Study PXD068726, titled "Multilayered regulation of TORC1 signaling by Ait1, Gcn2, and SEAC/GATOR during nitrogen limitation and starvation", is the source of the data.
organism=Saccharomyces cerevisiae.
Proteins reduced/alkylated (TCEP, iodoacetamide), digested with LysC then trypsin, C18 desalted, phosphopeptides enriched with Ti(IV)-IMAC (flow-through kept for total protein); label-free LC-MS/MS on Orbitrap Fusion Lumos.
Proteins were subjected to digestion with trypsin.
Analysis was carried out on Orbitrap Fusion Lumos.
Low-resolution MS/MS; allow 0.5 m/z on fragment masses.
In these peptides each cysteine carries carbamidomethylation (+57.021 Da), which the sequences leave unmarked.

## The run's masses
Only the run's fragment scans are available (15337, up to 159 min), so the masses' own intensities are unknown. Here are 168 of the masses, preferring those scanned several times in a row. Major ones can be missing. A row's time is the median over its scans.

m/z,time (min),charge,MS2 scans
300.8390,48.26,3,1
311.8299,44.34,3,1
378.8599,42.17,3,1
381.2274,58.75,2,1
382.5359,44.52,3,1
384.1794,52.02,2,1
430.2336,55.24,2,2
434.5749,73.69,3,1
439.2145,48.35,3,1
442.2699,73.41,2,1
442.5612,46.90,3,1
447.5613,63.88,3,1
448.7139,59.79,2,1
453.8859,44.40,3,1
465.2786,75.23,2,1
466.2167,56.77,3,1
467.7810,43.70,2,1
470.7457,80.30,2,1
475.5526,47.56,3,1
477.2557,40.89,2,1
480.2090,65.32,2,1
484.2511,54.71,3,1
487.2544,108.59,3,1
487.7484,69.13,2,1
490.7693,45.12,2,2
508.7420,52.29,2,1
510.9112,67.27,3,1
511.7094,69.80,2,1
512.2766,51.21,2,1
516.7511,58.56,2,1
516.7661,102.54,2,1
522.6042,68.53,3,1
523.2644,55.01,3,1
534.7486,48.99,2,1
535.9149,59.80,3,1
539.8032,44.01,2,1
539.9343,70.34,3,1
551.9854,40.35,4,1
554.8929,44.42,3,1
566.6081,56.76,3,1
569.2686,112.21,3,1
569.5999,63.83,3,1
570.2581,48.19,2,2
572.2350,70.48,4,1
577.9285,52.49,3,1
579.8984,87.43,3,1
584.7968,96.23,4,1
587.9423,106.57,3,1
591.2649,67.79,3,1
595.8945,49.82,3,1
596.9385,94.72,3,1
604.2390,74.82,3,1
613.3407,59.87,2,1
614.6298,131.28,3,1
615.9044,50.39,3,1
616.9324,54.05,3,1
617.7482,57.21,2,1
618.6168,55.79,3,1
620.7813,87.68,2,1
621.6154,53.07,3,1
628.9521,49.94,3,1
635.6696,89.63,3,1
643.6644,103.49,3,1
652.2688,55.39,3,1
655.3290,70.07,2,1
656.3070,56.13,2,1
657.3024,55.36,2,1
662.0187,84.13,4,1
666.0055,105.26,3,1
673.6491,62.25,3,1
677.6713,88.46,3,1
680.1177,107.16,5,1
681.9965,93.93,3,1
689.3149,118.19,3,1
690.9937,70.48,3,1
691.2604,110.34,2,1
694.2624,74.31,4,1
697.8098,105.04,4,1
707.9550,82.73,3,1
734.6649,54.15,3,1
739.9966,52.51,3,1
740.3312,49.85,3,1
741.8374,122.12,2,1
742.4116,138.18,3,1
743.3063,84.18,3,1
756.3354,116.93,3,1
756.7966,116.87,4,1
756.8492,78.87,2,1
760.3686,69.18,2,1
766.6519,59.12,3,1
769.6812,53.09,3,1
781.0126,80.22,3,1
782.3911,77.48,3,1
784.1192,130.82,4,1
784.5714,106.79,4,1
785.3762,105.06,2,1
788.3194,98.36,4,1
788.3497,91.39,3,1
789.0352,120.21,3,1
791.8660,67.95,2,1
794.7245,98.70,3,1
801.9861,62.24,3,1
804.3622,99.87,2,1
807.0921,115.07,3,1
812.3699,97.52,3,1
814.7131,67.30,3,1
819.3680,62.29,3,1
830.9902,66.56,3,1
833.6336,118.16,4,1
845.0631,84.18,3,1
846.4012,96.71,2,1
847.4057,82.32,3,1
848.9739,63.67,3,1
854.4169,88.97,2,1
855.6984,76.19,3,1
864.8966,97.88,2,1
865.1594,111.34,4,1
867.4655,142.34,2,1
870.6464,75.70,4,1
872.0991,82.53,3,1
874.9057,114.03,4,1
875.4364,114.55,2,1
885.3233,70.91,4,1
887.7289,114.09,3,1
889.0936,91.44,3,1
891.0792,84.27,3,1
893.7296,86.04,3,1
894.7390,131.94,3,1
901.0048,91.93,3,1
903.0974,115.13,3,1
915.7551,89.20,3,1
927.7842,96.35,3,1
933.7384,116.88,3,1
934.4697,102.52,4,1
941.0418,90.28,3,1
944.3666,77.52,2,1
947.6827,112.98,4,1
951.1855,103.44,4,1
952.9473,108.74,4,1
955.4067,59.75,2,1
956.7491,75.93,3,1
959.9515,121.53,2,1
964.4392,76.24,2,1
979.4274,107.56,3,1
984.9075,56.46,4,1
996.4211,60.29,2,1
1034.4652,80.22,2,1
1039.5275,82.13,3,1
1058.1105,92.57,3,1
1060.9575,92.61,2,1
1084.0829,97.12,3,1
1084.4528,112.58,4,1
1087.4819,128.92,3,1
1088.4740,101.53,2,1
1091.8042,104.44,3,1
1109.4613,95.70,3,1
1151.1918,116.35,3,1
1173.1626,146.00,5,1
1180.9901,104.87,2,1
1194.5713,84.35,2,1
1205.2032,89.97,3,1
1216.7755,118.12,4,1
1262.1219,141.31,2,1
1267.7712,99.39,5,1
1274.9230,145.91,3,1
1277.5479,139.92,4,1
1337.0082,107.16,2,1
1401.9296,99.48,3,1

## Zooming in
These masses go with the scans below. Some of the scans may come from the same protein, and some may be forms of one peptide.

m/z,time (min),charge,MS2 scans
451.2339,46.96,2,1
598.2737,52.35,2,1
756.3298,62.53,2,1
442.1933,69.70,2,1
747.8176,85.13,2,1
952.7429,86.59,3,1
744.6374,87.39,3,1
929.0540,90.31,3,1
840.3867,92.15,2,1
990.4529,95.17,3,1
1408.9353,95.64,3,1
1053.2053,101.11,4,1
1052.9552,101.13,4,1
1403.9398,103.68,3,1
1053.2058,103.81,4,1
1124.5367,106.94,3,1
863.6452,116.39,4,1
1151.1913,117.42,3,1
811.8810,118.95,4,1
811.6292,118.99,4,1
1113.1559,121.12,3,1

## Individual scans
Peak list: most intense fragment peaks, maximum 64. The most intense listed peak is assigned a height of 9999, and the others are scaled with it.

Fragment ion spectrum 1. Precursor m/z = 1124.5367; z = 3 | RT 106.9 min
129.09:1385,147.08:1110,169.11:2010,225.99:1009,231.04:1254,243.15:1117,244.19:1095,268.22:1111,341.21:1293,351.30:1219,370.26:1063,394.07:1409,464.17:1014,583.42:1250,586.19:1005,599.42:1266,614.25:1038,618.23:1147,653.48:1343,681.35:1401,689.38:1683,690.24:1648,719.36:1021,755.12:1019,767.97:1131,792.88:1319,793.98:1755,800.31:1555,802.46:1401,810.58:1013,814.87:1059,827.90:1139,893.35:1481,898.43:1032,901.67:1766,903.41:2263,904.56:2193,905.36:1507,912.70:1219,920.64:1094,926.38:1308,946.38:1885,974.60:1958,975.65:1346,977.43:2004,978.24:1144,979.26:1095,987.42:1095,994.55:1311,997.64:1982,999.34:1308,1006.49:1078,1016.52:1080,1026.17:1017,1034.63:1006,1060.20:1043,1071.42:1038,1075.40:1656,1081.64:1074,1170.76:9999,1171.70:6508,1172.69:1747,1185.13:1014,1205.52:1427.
Best match: KKGSGEDDEEETETT[Phospho]PTSTVPVATIAQETLK (0.40) / KKGSGEDDEEETETTPTS[Phospho]TVPVATIAQETLK (0.15) / KKGSGEDDEEETETTPTST[Phospho]VPVATIAQETLK (0.10) / KKGSGEDDEEETETTPT[Phospho]STVPVATIAQETLK (0.10) / another sequence or form (0.25)
Positional isomers that this scan does not fully resolve.
From: Cap-associated protein CAF20 (CAF20, P12962), if the peptide is right
Matched peaks under the best match:
y1-H2O+ or b2++: 129.09
y1+: 147.08
y2-NH3+: 243.15
y5+: 618.23
b12++: 653.48
y6+: 689.38
b8-NH3+ or b22+++: 800.31
y7+: 802.46
b16-H2O++: 898.43
y8+: 903.41
y18-H3PO4++: 920.64
b9+: 946.38
y9+: 974.60
y9+ iso1: 975.65
b10+: 1075.40
y11+: 1170.76
y11+ iso1: 1171.70

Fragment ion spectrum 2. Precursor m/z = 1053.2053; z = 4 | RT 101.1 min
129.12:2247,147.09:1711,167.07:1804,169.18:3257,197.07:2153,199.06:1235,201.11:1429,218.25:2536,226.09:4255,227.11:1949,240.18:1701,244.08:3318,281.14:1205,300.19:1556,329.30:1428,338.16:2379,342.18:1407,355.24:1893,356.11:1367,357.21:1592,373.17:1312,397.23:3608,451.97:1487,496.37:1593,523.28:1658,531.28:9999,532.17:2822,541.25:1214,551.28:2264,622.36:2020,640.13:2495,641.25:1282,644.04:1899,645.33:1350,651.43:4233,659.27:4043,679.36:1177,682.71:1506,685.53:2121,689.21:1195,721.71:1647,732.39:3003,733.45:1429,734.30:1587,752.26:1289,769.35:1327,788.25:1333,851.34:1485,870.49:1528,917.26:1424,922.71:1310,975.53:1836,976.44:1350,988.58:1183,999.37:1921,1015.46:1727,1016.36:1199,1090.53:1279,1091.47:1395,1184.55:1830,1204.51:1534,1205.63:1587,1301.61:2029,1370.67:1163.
Best match: ENEPVAEVADENKMPEDTTDVEQVAS[Phospho]PNDNESNPSEAK selected as M+1 (0.45) / ENEPVAEVADENKMPEDT[Phospho]TDVEQVASPNDNESNPSEAK selected as M+1 (0.25) / ENEPVAEVADENKMPEDTT[Phospho]DVEQVASPNDNESNPSEAK selected as M+1 (0.20)
Positional isomers that this scan does not fully resolve.
From: Chitin biosynthesis protein CHS5 (CHS5, Q12114)
Matched peaks under the best match:
y1-H2O+: 129.12
y1+: 147.09
y2-NH3+: 201.11
y2+: 218.25
b2-H2O+: 226.09
b2+: 244.08
y3-H2O+: 329.30
b3-H2O+: 355.24
b3+: 373.17
y5+: 531.28
y5+ iso1: 532.17
b5-H2O+: 551.28
b6-H2O+: 622.36
b6+: 640.13
b6+ iso1: 641.25
y6+: 645.33
y12++: 651.43
y7+: 732.39
y7+ iso1: 733.45
b7-NH3+: 752.26
b7+: 769.35
b8-NH3+: 851.34
y9+: 975.53
y9+ iso1: 976.44
y10+: 1090.53
y11+: 1204.51
y12+: 1301.61
y13-H3PO4+: 1370.67

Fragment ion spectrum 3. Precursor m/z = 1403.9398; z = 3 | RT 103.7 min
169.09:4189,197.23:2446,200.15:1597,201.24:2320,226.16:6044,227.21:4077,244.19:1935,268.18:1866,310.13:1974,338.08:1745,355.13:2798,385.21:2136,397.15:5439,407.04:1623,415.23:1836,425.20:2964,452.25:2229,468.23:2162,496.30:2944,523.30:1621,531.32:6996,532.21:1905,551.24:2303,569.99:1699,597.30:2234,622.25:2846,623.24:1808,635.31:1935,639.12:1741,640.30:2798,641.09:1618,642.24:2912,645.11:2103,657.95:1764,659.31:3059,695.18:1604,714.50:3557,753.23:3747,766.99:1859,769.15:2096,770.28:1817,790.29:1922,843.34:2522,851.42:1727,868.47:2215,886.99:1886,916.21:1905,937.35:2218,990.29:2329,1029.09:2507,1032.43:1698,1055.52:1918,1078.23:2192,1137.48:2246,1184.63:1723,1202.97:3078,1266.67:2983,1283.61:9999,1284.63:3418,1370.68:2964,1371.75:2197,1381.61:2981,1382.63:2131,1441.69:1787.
Best match: ENEPVAEVADENKMPEDTTDVEQVASPNDNES[Phospho]NPSEAK selected as M+1 (0.85) / another sequence or form (0.15)
From: Chitin biosynthesis protein CHS5 (CHS5, Q12114)
Matched peaks:
y2-H2O+: 200.15
y2-NH3+: 201.24
b2-H2O+: 226.16
b2+: 244.19
b3-H2O+: 355.13
b4-H2O+: 452.25
y5+: 531.32
y5+ iso1: 532.21
b5-H2O+: 551.24
b6-H2O+: 622.25
b6+: 640.30
y7-H3PO4+: 714.50
y8-H3PO4+: 843.34
b8-NH3+: 851.42
b8+: 868.47
y9+ or y19++: 1055.52
y12-H3PO4+: 1283.61
y13-H3PO4+: 1370.68
y13-H3PO4+ iso1: 1371.75
y12+: 1381.61
y12+ iso1: 1382.63
y14-H3PO4+: 1441.69

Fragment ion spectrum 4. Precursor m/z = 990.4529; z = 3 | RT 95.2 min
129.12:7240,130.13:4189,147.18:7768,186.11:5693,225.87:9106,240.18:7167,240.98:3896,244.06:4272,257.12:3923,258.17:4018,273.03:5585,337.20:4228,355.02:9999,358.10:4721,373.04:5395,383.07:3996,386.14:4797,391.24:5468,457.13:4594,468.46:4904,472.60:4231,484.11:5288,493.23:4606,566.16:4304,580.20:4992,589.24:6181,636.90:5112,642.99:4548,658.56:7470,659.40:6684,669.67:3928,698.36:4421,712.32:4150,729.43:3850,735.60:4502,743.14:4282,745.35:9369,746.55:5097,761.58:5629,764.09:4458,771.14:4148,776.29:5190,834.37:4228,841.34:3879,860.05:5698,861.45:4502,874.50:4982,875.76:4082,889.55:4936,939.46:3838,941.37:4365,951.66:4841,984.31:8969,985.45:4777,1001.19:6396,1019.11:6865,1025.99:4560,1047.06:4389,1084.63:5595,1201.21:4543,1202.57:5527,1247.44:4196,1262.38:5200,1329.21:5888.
Best match: TTSNANSSGTANNPQEINTIQS[Phospho]PGIEDK selected as M+1 (0.20) / TTSNANSSGTANNPQEINT[Phospho]IQSPGIEDK selected as M+1 (0.15) / TTSNANSS[Phospho]GTANNPQEINTIQSPGIEDK selected as M+1 (0.10) / TTS[Phospho]NANSSGTANNPQEINTIQSPGIEDK selected as M+1 (0.10) / another sequence or form (0.45)
Positional isomers that this scan does not fully resolve.
From: Serine/threonine-protein kinase AKL1 (AKL1, P38080), if the peptide is right
Matched peaks under the best match:
y1-H2O+: 129.12
y1+: 147.18
y3+: 391.24
b6+: 589.24
y6+: 658.56
precursor-H2O+++: 984.31

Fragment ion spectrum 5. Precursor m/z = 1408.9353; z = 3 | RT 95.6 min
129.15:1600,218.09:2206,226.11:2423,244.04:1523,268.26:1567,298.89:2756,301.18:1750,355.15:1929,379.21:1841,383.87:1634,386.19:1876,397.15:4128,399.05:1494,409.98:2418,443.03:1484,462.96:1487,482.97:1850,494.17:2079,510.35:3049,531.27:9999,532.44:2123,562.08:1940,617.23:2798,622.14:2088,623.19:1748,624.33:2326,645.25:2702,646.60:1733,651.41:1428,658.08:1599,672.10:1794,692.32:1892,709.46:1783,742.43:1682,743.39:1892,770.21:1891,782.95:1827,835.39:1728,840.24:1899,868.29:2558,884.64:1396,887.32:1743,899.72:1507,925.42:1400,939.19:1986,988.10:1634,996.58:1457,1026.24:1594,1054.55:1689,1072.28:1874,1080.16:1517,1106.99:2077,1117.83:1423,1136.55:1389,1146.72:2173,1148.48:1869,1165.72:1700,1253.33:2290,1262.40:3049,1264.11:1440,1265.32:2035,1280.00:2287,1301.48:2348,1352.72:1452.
Best match: ENEPVAEVADENKM[Oxidation]PEDTTDVEQVAS[Phospho]PNDNESNPSEAK (0.75) / ENEPVAEVADENKM[Oxidation]PEDTT[Phospho]DVEQVASPNDNESNPSEAK (0.05) / ENEPVAEVADENKM[Oxidation]PEDT[Phospho]TDVEQVASPNDNESNPSEAK (0.05) / another sequence or form (0.15)
Positional isomers that this scan does not fully resolve.
From: Chitin biosynthesis protein CHS5 (CHS5, Q12114)
Matched peaks under the best match:
y2+: 218.09
b2-H2O+: 226.11
b2+: 244.04
b3-H2O+: 355.15
y5+: 531.27
y5+ iso1: 532.44
b6-H2O+: 622.14
y6+: 645.25
y12++: 651.41
y14++: 770.21
b8+: 868.29
b20-H2O++: 1106.99
b21++: 1165.72
y12+: 1301.48

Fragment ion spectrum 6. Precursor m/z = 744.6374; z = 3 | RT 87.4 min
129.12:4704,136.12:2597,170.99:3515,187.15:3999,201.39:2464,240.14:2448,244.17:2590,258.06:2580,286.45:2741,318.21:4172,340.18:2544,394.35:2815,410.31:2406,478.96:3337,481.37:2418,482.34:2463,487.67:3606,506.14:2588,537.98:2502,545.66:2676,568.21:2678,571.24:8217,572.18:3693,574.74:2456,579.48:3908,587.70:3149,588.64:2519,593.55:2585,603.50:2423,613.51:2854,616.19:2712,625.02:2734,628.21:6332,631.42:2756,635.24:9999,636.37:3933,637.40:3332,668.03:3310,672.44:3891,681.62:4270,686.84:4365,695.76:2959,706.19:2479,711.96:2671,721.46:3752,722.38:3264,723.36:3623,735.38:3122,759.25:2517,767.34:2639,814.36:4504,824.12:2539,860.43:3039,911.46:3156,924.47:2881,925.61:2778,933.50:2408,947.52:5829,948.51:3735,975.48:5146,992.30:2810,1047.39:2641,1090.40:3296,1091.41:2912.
Best match: no peptide assigned

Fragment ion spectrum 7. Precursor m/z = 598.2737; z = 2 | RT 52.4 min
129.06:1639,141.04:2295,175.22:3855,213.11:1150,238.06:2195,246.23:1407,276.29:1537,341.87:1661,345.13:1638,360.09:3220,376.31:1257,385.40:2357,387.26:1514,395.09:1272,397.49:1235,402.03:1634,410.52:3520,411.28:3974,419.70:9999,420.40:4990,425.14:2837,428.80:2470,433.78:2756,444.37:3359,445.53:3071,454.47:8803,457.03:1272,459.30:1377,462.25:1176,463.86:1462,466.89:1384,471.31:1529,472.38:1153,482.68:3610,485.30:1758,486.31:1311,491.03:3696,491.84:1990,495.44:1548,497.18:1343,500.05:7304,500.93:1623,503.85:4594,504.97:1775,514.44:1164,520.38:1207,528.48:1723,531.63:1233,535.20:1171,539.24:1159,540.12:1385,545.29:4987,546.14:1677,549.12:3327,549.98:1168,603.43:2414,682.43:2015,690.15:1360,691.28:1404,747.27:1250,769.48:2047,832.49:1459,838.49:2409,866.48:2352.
Best match: VCS[Phospho]SHTGLVR (0.90) / VCSS[Phospho]HTGLVR (0.05)
Positional isomers that this scan does not fully resolve.
From: Small ribosomal subunit protein uS14B (RPS29B, P41058)
Matched peaks under the best match:
y1+: 175.22
y6++: 341.87
y7++: 385.40
y3+: 387.26
y8-H3PO4++: 419.70
y4+: 444.37
y9-H3PO4++: 500.05
y5+: 545.29
y5+ iso1: 546.14
y6+: 682.43
y7+: 769.48
y8-H3PO4+: 838.49

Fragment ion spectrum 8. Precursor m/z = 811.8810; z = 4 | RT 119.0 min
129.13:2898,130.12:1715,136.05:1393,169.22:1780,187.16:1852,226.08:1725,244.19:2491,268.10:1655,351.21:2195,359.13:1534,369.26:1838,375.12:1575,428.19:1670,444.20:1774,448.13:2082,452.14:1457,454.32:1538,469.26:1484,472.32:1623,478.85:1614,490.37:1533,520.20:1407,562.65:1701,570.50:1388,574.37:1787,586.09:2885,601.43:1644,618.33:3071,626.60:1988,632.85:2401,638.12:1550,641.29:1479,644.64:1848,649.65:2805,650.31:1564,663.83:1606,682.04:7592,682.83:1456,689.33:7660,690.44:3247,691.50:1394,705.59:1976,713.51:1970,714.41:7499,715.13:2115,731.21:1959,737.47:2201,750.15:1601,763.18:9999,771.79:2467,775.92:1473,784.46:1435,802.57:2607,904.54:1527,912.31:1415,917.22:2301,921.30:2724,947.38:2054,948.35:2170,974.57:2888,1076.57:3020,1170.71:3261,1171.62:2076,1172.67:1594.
Best match: KGSGEDDEEETETT[Phospho]PTSTVPVATIAQETLK selected as M+1 (0.40) / KGSGEDDEEET[Phospho]ETTPTSTVPVATIAQETLK selected as M+1 (0.15) / KGSGEDDEEETET[Phospho]TPTSTVPVATIAQETLK selected as M+1 (0.10) / KGSGEDDEEETETTPTS[Phospho]TVPVATIAQETLK selected as M+1 (0.10) / another sequence or form (0.25)
Positional isomers that this scan does not fully resolve.
From: Cap-associated protein CAF20 (CAF20, P12962), if the peptide is right
Matched peaks under the best match:
y1-H2O+: 129.13
y4-H2O+: 472.32
y4+: 490.37
b6+: 574.37
y11++: 586.09
y5+: 618.33
b7+ or y6+: 689.33
y7-H2O+: 784.46
y7+: 802.57
b9+: 947.38
y9+: 974.57
b10+: 1076.57
y11+: 1170.71
y11+ iso1: 1171.62

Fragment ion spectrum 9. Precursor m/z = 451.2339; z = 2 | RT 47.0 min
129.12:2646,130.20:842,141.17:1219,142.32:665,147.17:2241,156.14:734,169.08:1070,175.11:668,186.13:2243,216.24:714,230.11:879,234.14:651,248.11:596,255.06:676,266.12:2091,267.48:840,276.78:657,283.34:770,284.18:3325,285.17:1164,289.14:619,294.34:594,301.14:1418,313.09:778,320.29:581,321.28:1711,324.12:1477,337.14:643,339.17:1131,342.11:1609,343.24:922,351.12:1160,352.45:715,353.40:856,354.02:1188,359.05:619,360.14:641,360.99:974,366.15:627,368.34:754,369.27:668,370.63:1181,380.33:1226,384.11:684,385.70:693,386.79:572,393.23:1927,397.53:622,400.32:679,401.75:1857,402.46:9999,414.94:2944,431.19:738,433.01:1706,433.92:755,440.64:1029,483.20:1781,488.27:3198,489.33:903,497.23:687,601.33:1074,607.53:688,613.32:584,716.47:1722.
Best match: ANDIGFHK (0.99)
From: Small ribosomal subunit protein uS14B (RPS29B, P41058)
Matched peaks:
y1-H2O+: 129.12
y1+: 147.17
b2-NH3+: 169.08
b2+: 186.13
y2-H2O+: 266.12
y2+: 284.18
b3+: 301.14
y3+: 431.19
y4+: 488.27
y4+ iso1: 489.33
y5+: 601.33
y6+: 716.47

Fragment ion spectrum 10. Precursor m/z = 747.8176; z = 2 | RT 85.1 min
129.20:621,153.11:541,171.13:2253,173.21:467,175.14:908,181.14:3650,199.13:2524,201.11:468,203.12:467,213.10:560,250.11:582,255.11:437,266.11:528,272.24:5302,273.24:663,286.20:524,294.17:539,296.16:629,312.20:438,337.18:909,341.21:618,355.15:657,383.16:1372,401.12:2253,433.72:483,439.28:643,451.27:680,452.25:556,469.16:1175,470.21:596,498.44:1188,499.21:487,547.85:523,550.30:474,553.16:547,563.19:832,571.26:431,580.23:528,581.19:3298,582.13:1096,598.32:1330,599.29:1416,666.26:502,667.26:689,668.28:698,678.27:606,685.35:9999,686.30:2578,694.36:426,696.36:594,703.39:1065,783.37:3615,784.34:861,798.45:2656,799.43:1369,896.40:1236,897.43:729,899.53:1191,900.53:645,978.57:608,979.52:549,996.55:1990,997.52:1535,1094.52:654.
Best match: [Gln->pyro-Glu]-QSSDPTISEQS[Phospho]PR (0.99)
From: Serine/threonine-protein kinase AKL1 (AKL1, P38080)
Matched peaks:
a2+: 171.13
y1+: 175.14
b2-H2O+: 181.14
b2+: 199.13
y2-NH3+: 255.11
y2+: 272.24
b3+: 286.20
y3-H3PO4+: 341.21
b4-H2O+: 383.16
b4+: 401.12
y3+: 439.28
y4-H3PO4+: 469.16
y9++: 547.85
y4-NH3+: 550.30
a6+: 571.26
b6-H2O+: 581.19
b6-H2O+ iso1: 582.13
y5-H3PO4+: 598.32
b6+: 599.29
y5-H2O+: 678.27
y6-H3PO4+: 685.35
y6-H3PO4+ iso1: 686.30
b7-H2O+: 694.36
y5+: 696.36
y6+: 783.37
y6+ iso1: 784.34
y7-H3PO4+: 798.45
b8+: 799.43
y7+: 896.40
y7+ iso1: 897.43
y8-H3PO4+: 899.53
y9-H3PO4+: 996.55
y8+: 997.52
y9+: 1094.52

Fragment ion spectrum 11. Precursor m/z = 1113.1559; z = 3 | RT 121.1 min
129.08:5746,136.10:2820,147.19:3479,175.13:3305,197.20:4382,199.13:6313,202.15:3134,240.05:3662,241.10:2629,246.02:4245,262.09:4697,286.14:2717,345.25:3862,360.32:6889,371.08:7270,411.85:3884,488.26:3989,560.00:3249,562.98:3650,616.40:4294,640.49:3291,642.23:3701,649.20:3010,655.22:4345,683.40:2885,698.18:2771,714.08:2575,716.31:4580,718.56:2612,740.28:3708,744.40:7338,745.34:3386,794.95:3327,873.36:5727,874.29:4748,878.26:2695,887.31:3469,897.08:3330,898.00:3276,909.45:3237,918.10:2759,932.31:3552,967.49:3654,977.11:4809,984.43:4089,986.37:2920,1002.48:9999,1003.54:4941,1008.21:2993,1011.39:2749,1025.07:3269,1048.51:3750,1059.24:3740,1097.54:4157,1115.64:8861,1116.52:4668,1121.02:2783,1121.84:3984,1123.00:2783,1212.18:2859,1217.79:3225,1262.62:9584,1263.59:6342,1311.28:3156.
Best match: MNVAYHSTNELS[Phospho]NDASNFFLEEQQQGQR (0.45) / MNVAYHSTNELSNDAS[Phospho]NFFLEEQQQGQR (0.20) / MNVAYHS[Phospho]TNELSNDASNFFLEEQQQGQR (0.15) / MNVAYHST[Phospho]NELSNDASNFFLEEQQQGQR (0.15)
Positional isomers that this scan does not fully resolve.
From: Serine/threonine-protein kinase AKL1 (AKL1, P38080)
Matched peaks under the best match:
Y immonium: 136.10
y1+: 175.13
b2+: 246.02
y2-NH3+: 286.14
b3+: 345.25
y3+: 360.32
y4+: 488.26
y5+: 616.40
b12++: 714.08
b6+: 716.31
y6+: 744.40
y6+ iso1: 745.34
y7+: 873.36
y8+: 1002.48
y8+ iso1: 1003.54
y9+: 1115.64
y9+ iso1: 1116.52
y20++: 1217.79
y10+: 1262.62
y10+ iso1: 1263.59

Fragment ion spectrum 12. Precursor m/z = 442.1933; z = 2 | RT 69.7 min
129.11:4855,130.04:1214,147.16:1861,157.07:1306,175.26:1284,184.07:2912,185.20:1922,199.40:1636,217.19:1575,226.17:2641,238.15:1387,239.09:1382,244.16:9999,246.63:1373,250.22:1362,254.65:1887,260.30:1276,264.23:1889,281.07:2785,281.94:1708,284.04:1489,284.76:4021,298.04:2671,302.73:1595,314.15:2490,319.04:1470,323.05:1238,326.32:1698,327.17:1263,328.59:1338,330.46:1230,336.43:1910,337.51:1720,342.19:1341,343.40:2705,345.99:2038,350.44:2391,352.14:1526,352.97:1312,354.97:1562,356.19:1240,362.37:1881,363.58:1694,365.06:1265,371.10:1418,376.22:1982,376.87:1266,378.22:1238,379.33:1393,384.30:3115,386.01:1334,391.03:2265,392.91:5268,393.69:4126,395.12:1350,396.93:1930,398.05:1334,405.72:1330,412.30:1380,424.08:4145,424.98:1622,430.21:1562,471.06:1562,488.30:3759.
Best match: S[Phospho]NNPFPK (0.80) / another sequence or form (0.20)
From: Serine/threonine-protein kinase AKL1 (AKL1, P38080), if the peptide is right
Matched peaks:
y1-H2O+: 129.11
y1+: 147.16
b2-H3PO4+: 184.07
y2+: 244.16
b3-H3PO4+: 298.04
precursor-H3PO4++: 392.91
b4-H3PO4+: 395.12
y4+: 488.30

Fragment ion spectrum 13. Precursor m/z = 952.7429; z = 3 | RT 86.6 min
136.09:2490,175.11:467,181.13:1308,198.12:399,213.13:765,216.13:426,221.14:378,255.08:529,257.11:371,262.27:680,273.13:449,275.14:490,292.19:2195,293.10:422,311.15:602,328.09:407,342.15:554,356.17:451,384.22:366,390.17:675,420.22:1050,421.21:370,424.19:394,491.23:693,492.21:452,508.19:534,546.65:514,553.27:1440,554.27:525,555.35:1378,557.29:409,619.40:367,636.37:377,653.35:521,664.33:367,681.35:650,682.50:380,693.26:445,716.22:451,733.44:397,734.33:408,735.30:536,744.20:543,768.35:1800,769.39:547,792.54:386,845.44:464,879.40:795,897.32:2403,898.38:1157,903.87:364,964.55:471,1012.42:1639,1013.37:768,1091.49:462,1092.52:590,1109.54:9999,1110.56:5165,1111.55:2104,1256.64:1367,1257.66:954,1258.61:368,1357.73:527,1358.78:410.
Best match: YQQAQNQT[Phospho]GTQGNTFPDESQYQSR (0.40) / YQQAQNQTGT[Phospho]QGNTFPDESQYQSR (0.40) / YQQAQNQTGTQGNT[Phospho]FPDESQYQSR (0.20)
Positional isomers that this scan does not fully resolve.
From: Serine/threonine-protein kinase AKL1 (AKL1, P38080)
Matched peaks under the best match:
Y immonium: 136.09
y1+: 175.11
y2+: 262.27
b2-NH3+: 275.14
b2+: 292.19
y3+: 390.17
b3+: 420.22
b3+ iso1: 421.21
b4+: 491.23
y4+: 553.27
y4+ iso1: 554.27
y9++: 555.35
b5+: 619.40
y5-NH3+: 664.33
y5+: 681.35
y5+ iso1: 682.50
b12++: 693.26
b6+: 733.44
y6+: 768.35
y6+ iso1: 769.39
y7+: 897.32
y7+ iso1: 898.38
y8+: 1012.42
y9-H2O+: 1091.49
y9-NH3+: 1092.52
y9+: 1109.54
y9+ iso1: 1110.56
y10+: 1256.64
y10+ iso1: 1257.66
y11+: 1357.73
y11+ iso1: 1358.78

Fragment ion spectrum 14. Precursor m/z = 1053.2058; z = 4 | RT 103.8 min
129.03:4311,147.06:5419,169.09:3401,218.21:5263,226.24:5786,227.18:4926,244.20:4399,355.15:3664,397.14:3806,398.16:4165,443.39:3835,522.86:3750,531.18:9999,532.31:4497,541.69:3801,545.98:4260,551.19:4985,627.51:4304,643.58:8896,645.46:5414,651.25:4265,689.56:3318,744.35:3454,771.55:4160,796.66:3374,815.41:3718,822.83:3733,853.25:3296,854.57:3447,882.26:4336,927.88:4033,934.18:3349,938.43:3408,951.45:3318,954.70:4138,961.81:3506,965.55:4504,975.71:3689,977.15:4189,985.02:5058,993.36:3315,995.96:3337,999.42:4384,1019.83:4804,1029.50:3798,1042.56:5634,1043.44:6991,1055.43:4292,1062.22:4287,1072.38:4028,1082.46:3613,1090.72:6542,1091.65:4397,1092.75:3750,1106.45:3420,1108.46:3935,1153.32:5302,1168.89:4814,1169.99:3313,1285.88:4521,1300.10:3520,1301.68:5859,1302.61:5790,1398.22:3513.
Best match: ENEPVAEVADENKMPEDTTDVEQVAS[Phospho]PNDNESNPSEAK selected as M+1 (0.75) / ENEPVAEVADENKMPEDTT[Phospho]DVEQVASPNDNESNPSEAK selected as M+1 (0.05) / ENEPVAEVADENKMPEDT[Phospho]TDVEQVASPNDNESNPSEAK selected as M+1 (0.05) / another sequence or form (0.15)
Positional isomers that this scan does not fully resolve.
From: Chitin biosynthesis protein CHS5 (CHS5, Q12114)
Matched peaks under the best match:
y1+: 147.06
y2+: 218.21
b2+: 244.20
y6+: 645.46
y19++: 1055.43
y20++: 1106.45
y12+: 1301.68
y12+ iso1: 1302.61

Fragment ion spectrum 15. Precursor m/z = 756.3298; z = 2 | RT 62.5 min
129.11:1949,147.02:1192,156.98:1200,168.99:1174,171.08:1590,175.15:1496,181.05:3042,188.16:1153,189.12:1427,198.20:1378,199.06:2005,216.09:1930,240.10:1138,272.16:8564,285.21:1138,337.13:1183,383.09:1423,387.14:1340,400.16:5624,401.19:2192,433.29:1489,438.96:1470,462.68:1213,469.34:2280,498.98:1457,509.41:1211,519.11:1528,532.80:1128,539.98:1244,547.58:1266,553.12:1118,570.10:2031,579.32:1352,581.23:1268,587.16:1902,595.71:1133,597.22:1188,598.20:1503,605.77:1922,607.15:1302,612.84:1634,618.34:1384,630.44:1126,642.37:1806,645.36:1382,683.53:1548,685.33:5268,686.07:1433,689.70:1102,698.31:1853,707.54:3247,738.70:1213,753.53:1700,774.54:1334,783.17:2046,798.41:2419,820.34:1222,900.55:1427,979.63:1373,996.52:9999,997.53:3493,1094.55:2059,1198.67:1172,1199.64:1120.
Against scan 10, this peptide measures about 17.02 Da heavier. The peaks in common include scan 10's y1+, y2+, y6+ and y9+. Moved by the same mass: scan 10's b2+ to 216.09.
Best match: QSSDPTISEQS[Phospho]PR (0.99)
From: Serine/threonine-protein kinase AKL1 (AKL1, P38080)
Matched peaks:
y1+: 175.15
a2+: 188.16
b2-H2O+: 198.20
b2-NH3+: 199.06
b2+: 216.09
y2+: 272.16
b3-H2O+: 285.21
b4-H2O+: 400.16
y4-H3PO4+: 469.34
y5-H3PO4+ or b6-H2O+: 598.20
y6-H3PO4+: 685.33
precursor-H3PO4++: 707.54
y6+: 783.17
y7-H3PO4+ or b8-H2O+: 798.41
y9-H3PO4+: 996.52
y9+: 1094.55
y11-H3PO4+: 1198.67
y11-H3PO4+ iso1: 1199.64

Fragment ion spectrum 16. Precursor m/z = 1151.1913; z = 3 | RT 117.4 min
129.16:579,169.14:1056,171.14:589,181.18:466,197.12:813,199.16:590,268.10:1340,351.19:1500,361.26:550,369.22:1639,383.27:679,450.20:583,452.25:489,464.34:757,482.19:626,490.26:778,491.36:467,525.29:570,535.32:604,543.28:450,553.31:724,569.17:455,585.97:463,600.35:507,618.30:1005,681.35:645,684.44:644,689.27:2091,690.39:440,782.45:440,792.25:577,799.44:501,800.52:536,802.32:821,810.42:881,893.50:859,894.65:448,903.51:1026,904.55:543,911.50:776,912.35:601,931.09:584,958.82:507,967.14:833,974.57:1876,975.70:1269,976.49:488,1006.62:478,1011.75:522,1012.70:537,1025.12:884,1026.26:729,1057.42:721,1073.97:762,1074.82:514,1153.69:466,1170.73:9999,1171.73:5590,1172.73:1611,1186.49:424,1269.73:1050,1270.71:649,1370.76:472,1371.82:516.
Best match: KKGS[Phospho]GEDDEEETETT[Phospho]PTSTVPVATIAQETLK (0.35) / KKGS[Phospho]GEDDEEETETTPTS[Phospho]TVPVATIAQETLK (0.10) / KKGS[Phospho]GEDDEEETET[Phospho]TPTSTVPVATIAQETLK (0.10) / KKGS[Phospho]GEDDEEETETTPT[Phospho]STVPVATIAQETLK (0.05) / another sequence or form (0.40)
Positional isomers that this scan does not fully resolve.
From: Cap-associated protein CAF20 (CAF20, P12962), if the peptide is right
Matched peaks under the best match:
y3++: 181.18
y3+: 361.26
b4-H3PO4+: 383.27
y8++: 452.25
y4+: 490.26
y11++: 585.97
y5-H2O+: 600.35
y5+: 618.30
y6+: 689.27
y6+ iso1: 690.39
b7+: 782.45
b8-H3PO4+: 799.44
y7+: 802.32
y8+: 903.51
y8+ iso1: 904.55
y9+: 974.57
y9+ iso1: 975.70
y19-H2O++ or b28-H2O+++: 1025.12
b10-H3PO4+: 1057.42
y11-NH3+: 1153.69
y11+: 1170.73
y11+ iso1: 1171.73
b11-H3PO4+: 1186.49
y12+: 1269.73
y12+ iso1: 1270.71
y13+: 1370.76

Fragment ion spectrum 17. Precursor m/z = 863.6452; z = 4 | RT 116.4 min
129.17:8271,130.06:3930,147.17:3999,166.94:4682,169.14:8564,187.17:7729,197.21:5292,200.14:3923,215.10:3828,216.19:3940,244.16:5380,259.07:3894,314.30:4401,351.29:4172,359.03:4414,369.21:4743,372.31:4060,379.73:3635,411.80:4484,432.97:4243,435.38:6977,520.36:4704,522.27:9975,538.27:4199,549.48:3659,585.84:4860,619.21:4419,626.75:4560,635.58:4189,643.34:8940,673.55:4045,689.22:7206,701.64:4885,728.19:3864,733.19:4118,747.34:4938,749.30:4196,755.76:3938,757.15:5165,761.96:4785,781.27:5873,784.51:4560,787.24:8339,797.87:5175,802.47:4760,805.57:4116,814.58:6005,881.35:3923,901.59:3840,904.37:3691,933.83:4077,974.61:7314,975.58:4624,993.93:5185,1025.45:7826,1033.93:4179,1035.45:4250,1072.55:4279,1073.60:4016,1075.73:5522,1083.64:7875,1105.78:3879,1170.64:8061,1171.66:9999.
Best match: KKGSGEDDEEETETT[Phospho]PTS[Phospho]TVPVATIAQETLK (0.15) / KKGSGEDDEEETET[Phospho]T[Phospho]PTSTVPVATIAQETLK (0.10) / KKGSGEDDEEETETT[Phospho]PT[Phospho]STVPVATIAQETLK (0.10) / KKGSGEDDEEET[Phospho]ETT[Phospho]PTSTVPVATIAQETLK (0.10) / another sequence or form (0.55)
Positional isomers that this scan does not fully resolve.
From: Cap-associated protein CAF20 (CAF20, P12962), if the peptide is right
Matched peaks under the best match:
b2++ or y1-H2O+: 129.17
y1+: 147.17
b3+: 314.30
b10++: 538.27
y6+: 689.22
y7+: 802.47
y9+: 974.61
y9+ iso1: 975.58
y11+: 1170.64

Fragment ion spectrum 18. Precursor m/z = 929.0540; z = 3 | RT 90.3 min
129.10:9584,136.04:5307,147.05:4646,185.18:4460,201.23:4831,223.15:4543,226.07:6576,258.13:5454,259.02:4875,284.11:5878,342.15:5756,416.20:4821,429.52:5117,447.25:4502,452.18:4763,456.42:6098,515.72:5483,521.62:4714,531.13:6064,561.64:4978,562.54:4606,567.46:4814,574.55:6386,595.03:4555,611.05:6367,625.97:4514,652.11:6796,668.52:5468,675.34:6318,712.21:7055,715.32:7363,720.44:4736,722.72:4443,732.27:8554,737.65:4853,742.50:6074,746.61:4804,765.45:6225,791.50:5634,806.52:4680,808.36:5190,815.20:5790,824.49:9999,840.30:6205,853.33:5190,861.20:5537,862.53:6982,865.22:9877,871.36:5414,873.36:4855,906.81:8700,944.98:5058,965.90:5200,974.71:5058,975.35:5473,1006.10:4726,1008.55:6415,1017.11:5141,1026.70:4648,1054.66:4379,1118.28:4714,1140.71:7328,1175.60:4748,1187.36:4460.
Best match: MPEDTTDVEQVAS[Phospho]PNDNESNPSEAK selected as M+1 (0.60) / MPEDT[Phospho]TDVEQVASPNDNESNPSEAK selected as M+1 (0.10) / MPEDTT[Phospho]DVEQVASPNDNESNPSEAK selected as M+1 (0.05) / another sequence or form (0.25)
Positional isomers that this scan does not fully resolve.
From: Chitin biosynthesis protein CHS5 (CHS5, Q12114), if the peptide is right
Matched peaks under the best match:
y1+: 147.05
y5+: 531.13
b6+: 675.34
y7+: 732.27
b13++: 742.50
y8+: 861.20
y9+: 975.35
b18++: 1026.70

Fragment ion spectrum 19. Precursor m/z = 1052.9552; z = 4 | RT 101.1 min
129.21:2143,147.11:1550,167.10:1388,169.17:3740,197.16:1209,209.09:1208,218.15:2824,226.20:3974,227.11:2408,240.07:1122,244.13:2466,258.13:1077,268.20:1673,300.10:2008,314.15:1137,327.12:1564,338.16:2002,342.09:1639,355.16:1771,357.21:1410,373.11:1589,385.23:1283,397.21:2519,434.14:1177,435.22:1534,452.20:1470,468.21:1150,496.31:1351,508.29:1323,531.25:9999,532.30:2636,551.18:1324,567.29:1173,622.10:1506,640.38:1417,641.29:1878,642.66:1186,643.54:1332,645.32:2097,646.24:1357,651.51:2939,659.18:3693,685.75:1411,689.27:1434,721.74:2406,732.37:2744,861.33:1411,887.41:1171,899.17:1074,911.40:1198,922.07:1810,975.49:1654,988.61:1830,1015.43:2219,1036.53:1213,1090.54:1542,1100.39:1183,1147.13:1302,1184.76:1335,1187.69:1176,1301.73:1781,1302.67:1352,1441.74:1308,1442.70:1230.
Best match: ENEPVAEVADENKMPEDTTDVEQVAS[Phospho]PNDNESNPSEAK (0.85) / another sequence or form (0.15)
From: Chitin biosynthesis protein CHS5 (CHS5, Q12114)
Matched peaks:
y1+: 147.11
y2+: 218.15
b2-H2O+: 226.20
b2+: 244.13
b3-H2O+: 355.16
b3+: 373.11
y4+: 434.14
b4-H2O+: 452.20
y5+: 531.25
y5+ iso1: 532.30
b5-H2O+: 551.18
b6+: 640.38
y6+: 645.32
y12++: 651.51
y7+: 732.37
y8+: 861.33
y9+: 975.49
b10-H2O+: 1036.53
y10+: 1090.54

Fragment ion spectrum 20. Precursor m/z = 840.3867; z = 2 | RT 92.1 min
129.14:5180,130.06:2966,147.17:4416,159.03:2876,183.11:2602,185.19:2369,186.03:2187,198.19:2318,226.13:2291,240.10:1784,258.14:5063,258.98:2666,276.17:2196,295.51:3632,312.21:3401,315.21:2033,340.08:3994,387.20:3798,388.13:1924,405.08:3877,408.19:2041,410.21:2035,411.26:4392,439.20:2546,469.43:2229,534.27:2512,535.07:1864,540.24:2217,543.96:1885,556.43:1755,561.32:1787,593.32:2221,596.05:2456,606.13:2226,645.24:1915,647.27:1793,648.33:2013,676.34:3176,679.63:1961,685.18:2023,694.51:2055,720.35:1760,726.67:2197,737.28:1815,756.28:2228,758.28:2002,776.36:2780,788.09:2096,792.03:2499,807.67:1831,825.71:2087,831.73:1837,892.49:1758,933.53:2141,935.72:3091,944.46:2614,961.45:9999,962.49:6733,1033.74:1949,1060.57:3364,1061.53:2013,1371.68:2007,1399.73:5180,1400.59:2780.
Best match: IPS[Phospho]QNVGQELEEEK (0.99)
From: Serine/threonine-protein kinase AKL1 (AKL1, P38080)
Matched peaks:
y1-H2O+: 129.14
y1+: 147.17
a2+: 183.11
y2-H2O+: 258.14
y2+: 276.17
y3-H2O+: 387.20
y3+: 405.08
b4-H3PO4+: 408.19
y4+: 534.27
y5+: 647.27
b7-H2O+ or y6-H2O+: 758.28
y6+ or b7+: 776.36
y8-NH3+: 944.46
y8+: 961.45
y8+ iso1: 962.49
y9+: 1060.57
y9+ iso1: 1061.53
y12-H3PO4+: 1371.68

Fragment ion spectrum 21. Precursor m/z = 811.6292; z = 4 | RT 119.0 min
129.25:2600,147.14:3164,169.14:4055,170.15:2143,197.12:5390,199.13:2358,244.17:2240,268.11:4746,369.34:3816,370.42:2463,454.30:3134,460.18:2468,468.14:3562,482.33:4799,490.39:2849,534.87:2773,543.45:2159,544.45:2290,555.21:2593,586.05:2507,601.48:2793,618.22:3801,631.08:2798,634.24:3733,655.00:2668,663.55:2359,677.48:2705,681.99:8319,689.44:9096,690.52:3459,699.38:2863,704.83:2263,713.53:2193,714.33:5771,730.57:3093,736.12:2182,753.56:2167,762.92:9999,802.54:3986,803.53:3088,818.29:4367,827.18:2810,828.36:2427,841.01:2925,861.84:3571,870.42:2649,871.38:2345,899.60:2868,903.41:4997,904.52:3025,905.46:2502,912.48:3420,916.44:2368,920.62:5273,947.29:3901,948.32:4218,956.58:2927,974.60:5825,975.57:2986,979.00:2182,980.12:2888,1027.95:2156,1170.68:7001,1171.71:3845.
Best match: KGSGEDDEEETETT[Phospho]PTSTVPVATIAQETLK (0.40) / KGSGEDDEEET[Phospho]ETTPTSTVPVATIAQETLK (0.20) / KGSGEDDEEETET[Phospho]TPTSTVPVATIAQETLK (0.10) / KGSGEDDEEETETTPTS[Phospho]TVPVATIAQETLK (0.10) / another sequence or form (0.20)
Positional isomers that this scan does not fully resolve.
From: Cap-associated protein CAF20 (CAF20, P12962), if the peptide is right
Matched peaks under the best match:
y1+: 147.14
y4+: 490.39
y11++: 586.05
y5+: 618.22
y6+: 689.44
y6+ iso1: 690.52
y7+: 802.54
b8+: 818.29
y8+: 903.41
y8+ iso1: 904.52
y18-H3PO4++: 920.62
b9+: 947.29
y9-H2O+: 956.58
y9+: 974.60
y9+ iso1: 975.57
b18-H2O++: 979.00
y11+: 1170.68
y11+ iso1: 1171.71

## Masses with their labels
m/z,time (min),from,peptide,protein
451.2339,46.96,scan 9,ANDIGFHK,RPS29B
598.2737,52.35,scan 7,VCS[Phospho]SHTGLVR (site uncertain),RPS29B
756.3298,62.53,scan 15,QSSDPTISEQS[Phospho]PR,AKL1
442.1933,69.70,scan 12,S[Phospho]NNPFPK (uncertain),"AKL1, if the peptide is right"
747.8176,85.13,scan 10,[Gln->pyro-Glu]-QSSDPTISEQS[Phospho]PR,AKL1
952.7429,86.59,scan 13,YQQAQNQT[Phospho]GTQGNTFPDESQYQSR (site uncertain),AKL1
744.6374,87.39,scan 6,unassigned,-
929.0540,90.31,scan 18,MPEDTTDVEQVAS[Phospho]PNDNESNPSEAK selected as M+1 (uncertain),"CHS5, if the peptide is right"
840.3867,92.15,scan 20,IPS[Phospho]QNVGQELEEEK,AKL1
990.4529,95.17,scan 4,TTSNANSSGTANNPQEINTIQS[Phospho]PGIEDK selected as M+1 (only a guess),"AKL1, if the peptide is right"
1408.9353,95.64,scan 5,ENEPVAEVADENKM[Oxidation]PEDTTDVEQVAS[Phospho]PNDNESNPSEAK (site uncertain),CHS5
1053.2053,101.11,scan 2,ENEPVAEVADENKMPEDTTDVEQVAS[Phospho]PNDNESNPSEAK selected as M+1 (site uncertain),CHS5
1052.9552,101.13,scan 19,ENEPVAEVADENKMPEDTTDVEQVAS[Phospho]PNDNESNPSEAK,CHS5
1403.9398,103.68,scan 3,ENEPVAEVADENKMPEDTTDVEQVASPNDNES[Phospho]NPSEAK selected as M+1,CHS5
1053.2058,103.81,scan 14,ENEPVAEVADENKMPEDTTDVEQVAS[Phospho]PNDNESNPSEAK selected as M+1 (site uncertain),CHS5
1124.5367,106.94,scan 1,KKGSGEDDEEETETT[Phospho]PTSTVPVATIAQETLK (only a guess),"CAF20, if the peptide is right"
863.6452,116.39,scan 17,KKGSGEDDEEETETT[Phospho]PTS[Phospho]TVPVATIAQETLK (only a guess),"CAF20, if the peptide is right"
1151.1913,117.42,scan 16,KKGS[Phospho]GEDDEEETETT[Phospho]PTSTVPVATIAQETLK (only a guess),"CAF20, if the peptide is right"
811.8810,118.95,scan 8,KGSGEDDEEETETT[Phospho]PTSTVPVATIAQETLK selected as M+1 (only a guess),"CAF20, if the peptide is right"
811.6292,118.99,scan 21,KGSGEDDEEETETT[Phospho]PTSTVPVATIAQETLK (only a guess),"CAF20, if the peptide is right"
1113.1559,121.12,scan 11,MNVAYHSTNELS[Phospho]NDASNFFLEEQQQGQR (site uncertain),AKL1

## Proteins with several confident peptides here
- Scans 7 and 9: 2 peptides of Small ribosomal subunit protein uS14B (RPS29B, P41058). These scans cover residues 23-32 and 47-54 of its 56 residues.
- Scans 10, 11, 13, 15 and 20: 4 peptides of Serine/threonine-protein kinase AKL1 (AKL1, P38080). These scans cover residues 405-418, 494-506 and 568-619 of its 1108 residues. Scans 4 and 12 may belong here too.